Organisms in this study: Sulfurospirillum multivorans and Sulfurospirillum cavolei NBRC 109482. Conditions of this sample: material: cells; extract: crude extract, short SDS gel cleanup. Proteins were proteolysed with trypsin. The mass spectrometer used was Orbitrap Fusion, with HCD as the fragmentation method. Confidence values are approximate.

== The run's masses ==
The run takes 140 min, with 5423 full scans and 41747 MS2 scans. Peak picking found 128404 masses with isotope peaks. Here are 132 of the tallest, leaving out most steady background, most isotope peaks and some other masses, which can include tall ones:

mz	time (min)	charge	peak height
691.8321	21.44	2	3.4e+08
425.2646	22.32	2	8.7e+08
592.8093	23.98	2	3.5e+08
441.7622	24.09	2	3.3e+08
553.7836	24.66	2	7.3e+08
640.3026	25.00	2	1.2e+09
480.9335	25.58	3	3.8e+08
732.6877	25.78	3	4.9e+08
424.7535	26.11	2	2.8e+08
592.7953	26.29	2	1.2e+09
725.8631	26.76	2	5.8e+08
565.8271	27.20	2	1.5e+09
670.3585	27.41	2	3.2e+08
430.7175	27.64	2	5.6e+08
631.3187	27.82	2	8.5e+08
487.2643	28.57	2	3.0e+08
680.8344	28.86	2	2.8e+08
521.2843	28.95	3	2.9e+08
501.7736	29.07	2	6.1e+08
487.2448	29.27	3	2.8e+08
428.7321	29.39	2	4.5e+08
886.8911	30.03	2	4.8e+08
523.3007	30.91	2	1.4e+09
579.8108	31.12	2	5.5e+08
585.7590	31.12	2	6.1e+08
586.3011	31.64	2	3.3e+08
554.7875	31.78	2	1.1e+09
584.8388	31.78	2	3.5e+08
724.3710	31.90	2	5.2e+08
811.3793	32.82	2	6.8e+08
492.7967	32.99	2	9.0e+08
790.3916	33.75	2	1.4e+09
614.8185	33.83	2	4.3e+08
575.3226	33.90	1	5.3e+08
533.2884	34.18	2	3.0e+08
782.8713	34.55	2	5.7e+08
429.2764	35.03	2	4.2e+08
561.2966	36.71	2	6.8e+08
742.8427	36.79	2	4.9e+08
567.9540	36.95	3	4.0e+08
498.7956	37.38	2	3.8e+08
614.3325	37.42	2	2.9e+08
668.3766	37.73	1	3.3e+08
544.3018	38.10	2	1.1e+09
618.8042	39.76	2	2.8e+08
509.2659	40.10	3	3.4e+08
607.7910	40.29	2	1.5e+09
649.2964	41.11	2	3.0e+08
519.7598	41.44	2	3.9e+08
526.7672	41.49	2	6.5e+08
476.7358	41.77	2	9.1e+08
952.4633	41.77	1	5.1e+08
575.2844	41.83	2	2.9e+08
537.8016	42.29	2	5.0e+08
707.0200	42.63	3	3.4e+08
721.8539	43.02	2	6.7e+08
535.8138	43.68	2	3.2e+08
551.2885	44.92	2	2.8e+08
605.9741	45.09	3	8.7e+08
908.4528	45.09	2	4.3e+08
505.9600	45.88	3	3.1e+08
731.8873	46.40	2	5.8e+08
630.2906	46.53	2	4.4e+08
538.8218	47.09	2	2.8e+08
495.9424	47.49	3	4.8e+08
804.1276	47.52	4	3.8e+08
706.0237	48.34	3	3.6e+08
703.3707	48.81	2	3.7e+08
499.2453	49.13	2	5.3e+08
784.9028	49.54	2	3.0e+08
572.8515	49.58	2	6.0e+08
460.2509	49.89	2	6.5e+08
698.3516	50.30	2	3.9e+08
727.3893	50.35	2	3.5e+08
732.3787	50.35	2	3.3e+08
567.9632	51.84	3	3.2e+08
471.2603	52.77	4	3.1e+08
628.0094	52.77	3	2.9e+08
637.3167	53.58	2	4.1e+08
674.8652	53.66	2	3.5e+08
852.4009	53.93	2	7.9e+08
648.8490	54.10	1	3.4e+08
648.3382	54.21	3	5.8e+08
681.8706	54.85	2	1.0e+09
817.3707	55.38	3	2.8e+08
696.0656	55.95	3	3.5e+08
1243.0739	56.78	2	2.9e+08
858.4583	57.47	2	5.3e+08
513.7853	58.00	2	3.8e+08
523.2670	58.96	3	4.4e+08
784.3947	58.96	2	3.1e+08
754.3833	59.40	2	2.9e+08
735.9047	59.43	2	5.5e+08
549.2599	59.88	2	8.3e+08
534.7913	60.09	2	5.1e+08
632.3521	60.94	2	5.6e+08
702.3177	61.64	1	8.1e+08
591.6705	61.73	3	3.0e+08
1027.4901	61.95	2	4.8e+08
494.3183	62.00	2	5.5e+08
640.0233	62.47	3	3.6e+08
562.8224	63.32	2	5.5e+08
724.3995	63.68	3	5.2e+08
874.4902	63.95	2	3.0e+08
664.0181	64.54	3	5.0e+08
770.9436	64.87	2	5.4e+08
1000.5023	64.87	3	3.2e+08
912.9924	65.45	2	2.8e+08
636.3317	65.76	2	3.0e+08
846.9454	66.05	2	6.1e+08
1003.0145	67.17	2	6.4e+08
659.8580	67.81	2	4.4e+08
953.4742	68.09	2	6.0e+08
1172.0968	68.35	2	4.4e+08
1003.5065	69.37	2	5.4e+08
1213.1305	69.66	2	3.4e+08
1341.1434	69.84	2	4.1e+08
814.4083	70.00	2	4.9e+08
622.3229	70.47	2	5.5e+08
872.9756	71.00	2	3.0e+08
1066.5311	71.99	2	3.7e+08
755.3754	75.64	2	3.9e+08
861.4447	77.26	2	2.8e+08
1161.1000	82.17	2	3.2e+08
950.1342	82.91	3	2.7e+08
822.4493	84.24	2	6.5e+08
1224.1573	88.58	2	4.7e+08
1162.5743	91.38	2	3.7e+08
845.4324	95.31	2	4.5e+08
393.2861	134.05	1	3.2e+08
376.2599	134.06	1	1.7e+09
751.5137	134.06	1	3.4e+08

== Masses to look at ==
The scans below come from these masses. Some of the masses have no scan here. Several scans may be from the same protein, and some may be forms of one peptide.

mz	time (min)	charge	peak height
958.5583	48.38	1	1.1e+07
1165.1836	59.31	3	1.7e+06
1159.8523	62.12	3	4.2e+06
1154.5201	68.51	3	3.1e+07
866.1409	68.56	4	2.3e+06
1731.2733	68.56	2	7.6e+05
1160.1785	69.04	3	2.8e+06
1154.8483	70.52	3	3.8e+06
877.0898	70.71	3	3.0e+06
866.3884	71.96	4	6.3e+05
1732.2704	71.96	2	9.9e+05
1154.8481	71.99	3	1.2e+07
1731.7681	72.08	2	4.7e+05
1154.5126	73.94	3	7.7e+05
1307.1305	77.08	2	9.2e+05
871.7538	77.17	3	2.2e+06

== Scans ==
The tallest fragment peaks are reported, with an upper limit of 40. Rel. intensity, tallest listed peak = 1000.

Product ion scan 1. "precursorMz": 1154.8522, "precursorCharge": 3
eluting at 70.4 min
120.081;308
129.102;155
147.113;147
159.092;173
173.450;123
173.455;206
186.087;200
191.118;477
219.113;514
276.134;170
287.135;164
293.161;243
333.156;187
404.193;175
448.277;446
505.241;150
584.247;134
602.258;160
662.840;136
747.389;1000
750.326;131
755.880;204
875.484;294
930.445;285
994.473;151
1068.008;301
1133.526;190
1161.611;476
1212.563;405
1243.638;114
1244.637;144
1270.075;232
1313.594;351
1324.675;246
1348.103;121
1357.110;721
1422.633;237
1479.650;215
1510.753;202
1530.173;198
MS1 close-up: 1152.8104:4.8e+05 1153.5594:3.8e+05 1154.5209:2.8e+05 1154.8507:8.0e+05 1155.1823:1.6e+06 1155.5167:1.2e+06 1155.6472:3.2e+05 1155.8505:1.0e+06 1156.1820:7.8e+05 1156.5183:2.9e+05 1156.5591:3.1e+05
Assignments:
147.113	y1+
448.277	y4+
747.389	y7+
875.484	y8+
1161.611	y11+
1324.675	y12+
662.840	y12++
1510.753	y13+
755.880	y13++
930.445	y16++
994.473	y17++
1068.008	y18++
1133.526	y19++
1212.563	y21++
1270.075	y22++
1313.594	y23++
1357.110	y24++
1422.633	y25++
1479.650	y26++
1530.173	y27++
219.113	b2+
276.134	b3+
404.193	b4+
505.241	b5+
750.326	b7+
129.102	y1-H2O+
1348.103	y24-H2O++
602.258	b6-NH3+
191.118	a2+
186.087	internal GQ
287.135	internal GQT
333.156	internal FGQ
120.081	F immonium
159.092	W immonium
Top candidate: AFGQTNMSSN[Deamidated]GTMFQSFDWYGTQKPSDSTIK - very strong, 99%
Source protein: DUF3373 domain-containing protein (SMUL_3260, A0AA86ARK4)

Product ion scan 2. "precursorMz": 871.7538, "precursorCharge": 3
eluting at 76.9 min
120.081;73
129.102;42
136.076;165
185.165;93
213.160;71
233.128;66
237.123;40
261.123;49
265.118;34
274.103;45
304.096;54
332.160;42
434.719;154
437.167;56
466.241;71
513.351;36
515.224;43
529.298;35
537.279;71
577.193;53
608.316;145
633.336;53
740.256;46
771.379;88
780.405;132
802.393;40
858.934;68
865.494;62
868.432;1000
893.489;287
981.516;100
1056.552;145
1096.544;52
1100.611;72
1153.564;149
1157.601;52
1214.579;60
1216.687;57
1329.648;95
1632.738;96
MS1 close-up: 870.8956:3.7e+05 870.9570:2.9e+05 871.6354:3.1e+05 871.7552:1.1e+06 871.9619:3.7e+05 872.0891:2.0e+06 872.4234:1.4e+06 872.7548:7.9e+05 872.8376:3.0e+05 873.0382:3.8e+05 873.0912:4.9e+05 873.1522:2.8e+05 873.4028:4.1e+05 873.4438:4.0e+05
Assignments:
466.241	y4+
537.279	y5+
608.316	y6+
771.379	y7+
868.432	y8+
434.719	y8++
981.516	y9+
1096.544	y10+
1153.564	y11+
633.336	b5+
780.405	b6+
893.489	b7+
1056.552	b8+
1157.601	b9+
1329.648	b11+
1632.738	b14+
865.494	a7+
233.128	internal PY-CO
237.123	internal YT-CO
261.123	internal PY
265.118	internal YT
274.103	internal TGD
304.096	internal GDM
332.160	internal PYA
437.167	internal YTGD
120.081	F immonium
136.076	Y immonium
Top candidate: LREAYFIYTGDMGDIPYAASFGR - very strong, 99%
Source protein: DUF3373 domain-containing protein (SMUL_3260, A0AA86ARK4)

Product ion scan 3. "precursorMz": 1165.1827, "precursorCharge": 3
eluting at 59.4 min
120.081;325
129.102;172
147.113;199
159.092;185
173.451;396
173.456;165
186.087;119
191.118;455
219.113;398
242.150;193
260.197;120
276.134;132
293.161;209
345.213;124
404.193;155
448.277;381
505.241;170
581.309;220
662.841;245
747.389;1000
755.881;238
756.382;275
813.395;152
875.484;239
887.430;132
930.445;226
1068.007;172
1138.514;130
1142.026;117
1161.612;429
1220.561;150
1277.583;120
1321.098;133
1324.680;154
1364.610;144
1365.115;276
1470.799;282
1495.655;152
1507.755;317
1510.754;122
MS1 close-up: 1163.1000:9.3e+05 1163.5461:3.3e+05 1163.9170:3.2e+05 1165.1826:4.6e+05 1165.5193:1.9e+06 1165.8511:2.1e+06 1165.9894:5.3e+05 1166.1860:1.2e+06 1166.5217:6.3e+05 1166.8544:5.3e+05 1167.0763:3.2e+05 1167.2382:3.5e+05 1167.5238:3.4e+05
Against scan 1, this peptide measures about 30.99 Da heavier. Shared peaks include scan 1's y8+, y11+, y12+, y12++, y13+, y13++, y16++ and y18++.
Assignments:
147.113	y1+
260.197	y2+
448.277	y4+
747.389	y7+
875.484	y8+
1161.612	y11+
581.309	y11++
1324.680	y12+
662.841	y12++
1510.754	y13+
755.881	y13++
813.395	y14++
930.445	y16++
1068.007	y18++
1220.561	y21++
1277.583	y22++
1321.098	y23++
1364.610	y24++
219.113	b2+
276.134	b3+
404.193	b4+
505.241	b5+
129.102	y1-H2O+
191.118	a2+
186.087	internal GQ
120.081	F immonium
159.092	W immonium
756.382	y13++ isotope
1365.115	y24++ isotope
Top candidate: AFGQTNM[Oxidation]SSNGTM[Oxidation]FQSFDWYGTQKPSDSTIK - very strong, 99%
Source protein: DUF3373 domain-containing protein (SMUL_3260, A0AA86ARK4)

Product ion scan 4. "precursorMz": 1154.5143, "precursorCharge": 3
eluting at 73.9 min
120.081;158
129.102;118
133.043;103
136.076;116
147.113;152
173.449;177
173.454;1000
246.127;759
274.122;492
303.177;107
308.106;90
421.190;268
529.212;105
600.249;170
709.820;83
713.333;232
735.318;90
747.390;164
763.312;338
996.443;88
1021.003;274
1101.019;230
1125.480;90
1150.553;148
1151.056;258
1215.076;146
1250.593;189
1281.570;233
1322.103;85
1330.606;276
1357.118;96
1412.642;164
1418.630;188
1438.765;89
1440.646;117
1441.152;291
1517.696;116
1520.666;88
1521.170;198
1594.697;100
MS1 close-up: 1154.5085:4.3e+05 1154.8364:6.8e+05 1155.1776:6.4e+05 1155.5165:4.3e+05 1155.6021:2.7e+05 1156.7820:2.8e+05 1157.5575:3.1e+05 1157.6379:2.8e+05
Assignments:
303.177	y2+
996.443	y8+
1125.480	y9+
1281.570	y11+
1418.630	y12+
709.820	y12++
1517.696	y13+
1021.003	y18++
1101.019	y19++
1150.553	y20++
1215.076	y21++
1250.593	y22++
1330.606	y23++
1440.646	y25++
1520.666	y26++
274.122	b2+
421.190	b3+
1322.103	y23-NH3++
133.043	a1+
246.127	a2+
308.106	internal FC[Carbamidomethyl]
120.081	F immonium
136.076	Y immonium
1151.056	y20++ isotope
1441.152	y25++ isotope
1521.170	y26++ isotope
Top candidate: C[Carbamidomethyl]IFC[Carbamidomethyl]GYC[Carbamidomethyl]AEVC[Carbamidomethyl]PELAIVHGVEYENASEQR as its M+1 isotope - strong, 90%

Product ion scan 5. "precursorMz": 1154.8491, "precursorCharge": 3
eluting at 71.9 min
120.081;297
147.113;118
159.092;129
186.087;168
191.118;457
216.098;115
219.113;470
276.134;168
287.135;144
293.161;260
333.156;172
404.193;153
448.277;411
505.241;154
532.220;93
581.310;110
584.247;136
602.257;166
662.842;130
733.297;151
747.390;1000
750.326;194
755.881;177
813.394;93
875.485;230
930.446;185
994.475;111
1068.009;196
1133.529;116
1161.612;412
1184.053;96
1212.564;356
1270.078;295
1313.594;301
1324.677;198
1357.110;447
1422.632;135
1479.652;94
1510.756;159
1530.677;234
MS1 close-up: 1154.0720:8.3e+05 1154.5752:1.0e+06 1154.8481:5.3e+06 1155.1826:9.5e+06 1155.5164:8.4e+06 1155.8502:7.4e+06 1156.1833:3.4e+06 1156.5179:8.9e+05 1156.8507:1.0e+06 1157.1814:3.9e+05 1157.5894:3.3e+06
Same precursor as scan 1, but 2 min later. Shared peaks include scan 1's y18++, y19++, y21++, y22++, y23++, y24++, y25++ and y26++.
Assignments:
147.113	y1+
448.277	y4+
747.390	y7+
875.485	y8+
1161.612	y11+
581.310	y11++
1324.677	y12+
662.842	y12++
1510.756	y13+
755.881	y13++
813.394	y14++
930.446	y16++
994.475	y17++
1068.009	y18++
1133.529	y19++
1184.053	y20++
1212.564	y21++
1270.078	y22++
1313.594	y23++
1357.110	y24++
1422.632	y25++
1479.652	y26++
219.113	b2+
276.134	b3+
404.193	b4+
505.241	b5+
750.326	b7+
602.257	b6-NH3+
733.297	b7-NH3+
191.118	a2+
186.087	internal GQ
216.098	internal TN
287.135	internal GQT
333.156	internal FGQ
120.081	F immonium
159.092	W immonium
Top candidate: AFGQTNMSSN[Deamidated]GTMFQSFDWYGTQKPSDSTIK - very strong, 99%
Source protein: DUF3373 domain-containing protein (SMUL_3260, A0AA86ARK4)

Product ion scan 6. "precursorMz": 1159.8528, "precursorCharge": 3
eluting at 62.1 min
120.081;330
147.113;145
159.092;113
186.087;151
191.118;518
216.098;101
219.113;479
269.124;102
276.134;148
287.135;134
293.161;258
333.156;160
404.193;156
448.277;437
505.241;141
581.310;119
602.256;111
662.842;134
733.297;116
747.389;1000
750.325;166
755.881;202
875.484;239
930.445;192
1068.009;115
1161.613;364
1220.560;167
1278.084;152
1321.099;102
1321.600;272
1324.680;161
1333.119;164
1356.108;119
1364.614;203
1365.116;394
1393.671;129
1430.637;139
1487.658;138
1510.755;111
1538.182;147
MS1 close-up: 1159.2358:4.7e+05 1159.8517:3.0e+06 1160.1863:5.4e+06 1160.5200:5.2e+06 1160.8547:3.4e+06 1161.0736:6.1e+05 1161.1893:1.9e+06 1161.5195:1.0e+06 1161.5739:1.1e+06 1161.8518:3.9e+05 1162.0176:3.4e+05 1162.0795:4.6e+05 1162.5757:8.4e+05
Compared with scan 3, the neutral mass is about 15.99 Da lighter. Shared peaks include that scan's y12++, y13+, y13++, y16++, y18++, y21++, y23++ and y24++.
Assignments:
147.113	y1+
448.277	y4+
747.389	y7+
875.484	y8+
1161.613	y11+
581.310	y11++
1324.680	y12+
662.842	y12++
1510.755	y13+
755.881	y13++
930.445	y16++
1068.009	y18++
1220.560	y21++
1321.099	y23++
1364.614	y24++
219.113	b2+
276.134	b3+
404.193	b4+
505.241	b5+
750.325	b7+
1356.108	y24-NH3++
602.256	b6-NH3+
733.297	b7-NH3+
191.118	a2+
186.087	internal GQ
216.098	internal TN
269.124	internal GQT-H2O
287.135	internal GQT
333.156	internal FGQ
120.081	F immonium
159.092	W immonium
1321.600	y23++ isotope
1365.116	y24++ isotope
Top candidate: AFGQTNMSSNGTM[Oxidation]FQSFDWYGTQKPSDSTIK - very strong, 99%
Source protein: DUF3373 domain-containing protein (SMUL_3260, A0AA86ARK4)

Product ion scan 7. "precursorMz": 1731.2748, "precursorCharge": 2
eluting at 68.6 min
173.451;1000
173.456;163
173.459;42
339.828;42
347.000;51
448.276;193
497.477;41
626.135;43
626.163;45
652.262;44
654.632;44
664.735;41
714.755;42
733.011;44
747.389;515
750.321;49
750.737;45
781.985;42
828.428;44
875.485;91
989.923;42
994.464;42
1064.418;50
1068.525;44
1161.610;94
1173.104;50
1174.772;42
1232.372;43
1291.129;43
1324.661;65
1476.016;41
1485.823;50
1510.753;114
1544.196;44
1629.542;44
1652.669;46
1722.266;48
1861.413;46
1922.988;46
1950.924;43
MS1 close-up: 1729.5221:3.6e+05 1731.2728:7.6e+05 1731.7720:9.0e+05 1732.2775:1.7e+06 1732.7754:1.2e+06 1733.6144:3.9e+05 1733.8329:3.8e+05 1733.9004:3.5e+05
Relative to scan 5, the neutral mass is about 0.99 Da lighter. The peaks in common include scan 5's b7+, y4+, y7+, y8+, y11+, y12+, y13+ and y17++.
Assignments:
448.276	y4+
747.389	y7+
875.485	y8+
1161.610	y11+
1324.661	y12+
1510.753	y13+
994.464	y17++
750.321	b7+
1722.266	precursor-H2O++
Top candidate: AFGQTNMSSNGTMFQSFDWYGTQKPSDSTIK - strong, 90%
Source protein: DUF3373 domain-containing protein (SMUL_3260, A0AA86ARK4)

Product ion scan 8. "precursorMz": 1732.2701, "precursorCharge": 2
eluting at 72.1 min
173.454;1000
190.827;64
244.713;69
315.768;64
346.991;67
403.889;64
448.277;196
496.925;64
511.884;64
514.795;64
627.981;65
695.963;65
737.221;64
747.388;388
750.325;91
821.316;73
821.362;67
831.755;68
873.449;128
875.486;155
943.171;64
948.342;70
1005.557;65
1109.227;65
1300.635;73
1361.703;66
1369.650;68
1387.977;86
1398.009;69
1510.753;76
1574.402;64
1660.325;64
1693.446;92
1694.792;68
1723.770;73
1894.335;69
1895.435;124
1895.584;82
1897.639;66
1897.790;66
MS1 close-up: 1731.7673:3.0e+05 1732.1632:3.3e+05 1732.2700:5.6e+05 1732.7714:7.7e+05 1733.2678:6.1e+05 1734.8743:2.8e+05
Assignments:
448.277	y4+
747.388	y7+
875.486	y8+
1510.753	y13+
750.325	b7+
Top candidate: AFGQTNMSSN[Deamidated]GTMFQSFDWYGTQKPSDSTIK as its M+1 isotope - weak, 50% / other - weak, 50%
Source protein: DUF3373 domain-containing protein (SMUL_3260, A0AA86ARK4), if the peptide is right

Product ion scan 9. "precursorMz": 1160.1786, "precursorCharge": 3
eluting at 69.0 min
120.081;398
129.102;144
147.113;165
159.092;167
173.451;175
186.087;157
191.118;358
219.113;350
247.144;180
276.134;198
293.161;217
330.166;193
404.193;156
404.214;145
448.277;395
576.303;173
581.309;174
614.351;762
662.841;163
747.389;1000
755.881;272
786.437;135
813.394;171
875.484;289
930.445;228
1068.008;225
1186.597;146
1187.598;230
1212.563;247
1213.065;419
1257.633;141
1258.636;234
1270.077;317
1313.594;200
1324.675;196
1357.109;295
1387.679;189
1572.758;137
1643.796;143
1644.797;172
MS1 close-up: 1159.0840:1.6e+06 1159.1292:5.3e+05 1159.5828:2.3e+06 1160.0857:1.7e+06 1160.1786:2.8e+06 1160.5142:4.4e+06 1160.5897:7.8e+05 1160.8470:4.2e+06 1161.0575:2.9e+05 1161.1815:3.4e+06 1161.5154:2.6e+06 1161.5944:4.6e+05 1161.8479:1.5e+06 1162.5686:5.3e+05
Relative to scan 6, the neutral mass is about 0.98 Da heavier. The peaks in common include that scan's y7+, y8+, y11++, y12+, y12++, y13++, y16++ and y18++.
Assignments:
147.113	y1+
448.277	y4+
747.389	y7+
875.484	y8+
581.309	y11++
1324.675	y12+
662.841	y12++
755.881	y13++
813.394	y14++
930.445	y16++
1068.008	y18++
1212.563	y21++
1270.077	y22++
1313.594	y23++
1357.109	y24++
219.113	b2+
276.134	b3+
404.193	b4+
129.102	y1-H2O+
191.118	a2+
186.087	internal GQ
120.081	F immonium
159.092	W immonium
1213.065	y21++ isotope
Top candidate: AFGQTNM[Oxidation]SSN[Deamidated]GTMFQSFDWYGTQKPSDSTIK - strong, 95%
Source protein: DUF3373 domain-containing protein (SMUL_3260, A0AA86ARK4)

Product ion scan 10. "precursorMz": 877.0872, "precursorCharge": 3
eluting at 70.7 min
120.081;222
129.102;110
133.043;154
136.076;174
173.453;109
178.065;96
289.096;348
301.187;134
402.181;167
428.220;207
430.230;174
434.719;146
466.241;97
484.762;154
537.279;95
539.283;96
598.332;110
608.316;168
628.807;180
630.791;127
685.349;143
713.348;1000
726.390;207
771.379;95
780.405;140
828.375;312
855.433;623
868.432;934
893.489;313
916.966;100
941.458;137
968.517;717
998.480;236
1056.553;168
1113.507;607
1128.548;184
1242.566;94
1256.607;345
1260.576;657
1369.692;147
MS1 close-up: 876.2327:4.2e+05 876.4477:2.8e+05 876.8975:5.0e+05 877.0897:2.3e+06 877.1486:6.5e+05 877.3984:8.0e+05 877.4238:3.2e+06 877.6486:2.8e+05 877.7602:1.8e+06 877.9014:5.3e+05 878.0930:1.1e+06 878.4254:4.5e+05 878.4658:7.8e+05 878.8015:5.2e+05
Compared with scan 2, this peptide measures about 16.00 Da heavier. Recurring here: that scan's b7+, b8+, y4+, y5+, y6+, y7+, y8+ and y8++.
Assignments:
466.241	y4+
537.279	y5+
608.316	y6+
771.379	y7+
868.432	y8+
434.719	y8++
780.405	b6+
893.489	b7+
1056.553	b8+
120.081	F immonium
136.076	Y immonium
Top candidate: LREAYFIYTGDM[Oxidation]GDIPYAASFGR - strong, 90%
Source protein: DUF3373 domain-containing protein (SMUL_3260, A0AA86ARK4)

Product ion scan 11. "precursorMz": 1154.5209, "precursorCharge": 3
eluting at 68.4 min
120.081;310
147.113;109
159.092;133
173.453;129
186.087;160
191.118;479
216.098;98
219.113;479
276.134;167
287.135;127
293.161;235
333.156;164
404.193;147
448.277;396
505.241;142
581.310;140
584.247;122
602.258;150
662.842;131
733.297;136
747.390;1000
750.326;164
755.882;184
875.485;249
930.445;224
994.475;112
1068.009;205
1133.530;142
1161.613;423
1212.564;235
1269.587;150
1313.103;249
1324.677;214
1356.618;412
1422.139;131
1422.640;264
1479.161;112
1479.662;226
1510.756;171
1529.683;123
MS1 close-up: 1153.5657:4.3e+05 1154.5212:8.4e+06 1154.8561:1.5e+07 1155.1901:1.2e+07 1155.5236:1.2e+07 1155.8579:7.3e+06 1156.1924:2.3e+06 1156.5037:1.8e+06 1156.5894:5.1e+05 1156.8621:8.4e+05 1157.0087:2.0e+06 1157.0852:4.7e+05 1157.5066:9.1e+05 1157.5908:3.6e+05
Same neutral mass as scan 7, at another charge and at about the same time. Shared peaks include that scan's b7+, y4+, y7+, y8+, y11+, y12+, y13+ and y17++.
Assignments:
147.113	y1+
448.277	y4+
747.390	y7+
875.485	y8+
1161.613	y11+
581.310	y11++
1324.677	y12+
662.842	y12++
1510.756	y13+
755.882	y13++
930.445	y16++
994.475	y17++
1068.009	y18++
1133.530	y19++
1212.564	y21++
1269.587	y22++
1313.103	y23++
1356.618	y24++
1422.139	y25++
1479.161	y26++
1529.683	y27++
219.113	b2+
276.134	b3+
404.193	b4+
505.241	b5+
750.326	b7+
602.258	b6-NH3+
733.297	b7-NH3+
191.118	a2+
186.087	internal GQ
216.098	internal TN
287.135	internal GQT
333.156	internal FGQ
120.081	F immonium
159.092	W immonium
1422.640	y25++ isotope
1479.662	y26++ isotope
Top candidate: AFGQTNMSSNGTMFQSFDWYGTQKPSDSTIK - very strong, 99%
Source protein: DUF3373 domain-containing protein (SMUL_3260, A0AA86ARK4)

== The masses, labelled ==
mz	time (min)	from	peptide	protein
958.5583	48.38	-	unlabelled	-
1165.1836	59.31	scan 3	AFGQTNM[Oxidation]SSNGTM[Oxidation]FQSFDWYGTQKPSDSTIK	DUF3373 domain-containing protein (A0AA86ARK4)
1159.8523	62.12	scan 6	AFGQTNMSSNGTM[Oxidation]FQSFDWYGTQKPSDSTIK	DUF3373 domain-containing protein (A0AA86ARK4)
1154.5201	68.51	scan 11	AFGQTNMSSNGTMFQSFDWYGTQKPSDSTIK	DUF3373 domain-containing protein (A0AA86ARK4)
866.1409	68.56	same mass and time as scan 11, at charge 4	AFGQTNMSSNGTMFQSFDWYGTQKPSDSTIK	DUF3373 domain-containing protein (A0AA86ARK4)
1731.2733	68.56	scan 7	AFGQTNMSSNGTMFQSFDWYGTQKPSDSTIK	DUF3373 domain-containing protein (A0AA86ARK4)
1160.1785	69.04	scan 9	AFGQTNM[Oxidation]SSN[Deamidated]GTMFQSFDWYGTQKPSDSTIK	DUF3373 domain-containing protein (A0AA86ARK4)
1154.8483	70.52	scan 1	AFGQTNMSSN[Deamidated]GTMFQSFDWYGTQKPSDSTIK	DUF3373 domain-containing protein (A0AA86ARK4)
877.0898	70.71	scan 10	LREAYFIYTGDM[Oxidation]GDIPYAASFGR	DUF3373 domain-containing protein (A0AA86ARK4)
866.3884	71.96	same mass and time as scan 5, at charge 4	AFGQTNMSSN[Deamidated]GTMFQSFDWYGTQKPSDSTIK	DUF3373 domain-containing protein (A0AA86ARK4)
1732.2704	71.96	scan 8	AFGQTNMSSN[Deamidated]GTMFQSFDWYGTQKPSDSTIK as its M+1 isotope (uncertain)	DUF3373 domain-containing protein (A0AA86ARK4), if the peptide is right
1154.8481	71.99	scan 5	AFGQTNMSSN[Deamidated]GTMFQSFDWYGTQKPSDSTIK	DUF3373 domain-containing protein (A0AA86ARK4)
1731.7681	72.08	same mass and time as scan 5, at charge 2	AFGQTNMSSN[Deamidated]GTMFQSFDWYGTQKPSDSTIK	DUF3373 domain-containing protein (A0AA86ARK4)
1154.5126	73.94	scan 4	C[Carbamidomethyl]IFC[Carbamidomethyl]GYC[Carbamidomethyl]AEVC[Carbamidomethyl]PELAIVHGVEYENASEQR as its M+1 isotope	-
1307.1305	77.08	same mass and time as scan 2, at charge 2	LREAYFIYTGDMGDIPYAASFGR	DUF3373 domain-containing protein (A0AA86ARK4)
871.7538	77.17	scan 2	LREAYFIYTGDMGDIPYAASFGR	DUF3373 domain-containing protein (A0AA86ARK4)

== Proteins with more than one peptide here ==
- Scans 1, 2, 3, 5, 6, 7, 9, 10 and 11: 2 peptides of DUF3373 domain-containing protein (SMUL_3260, A0AA86ARK4). These scans cover residues 121-174 of its 493 residues. Scan 8 may belong here too.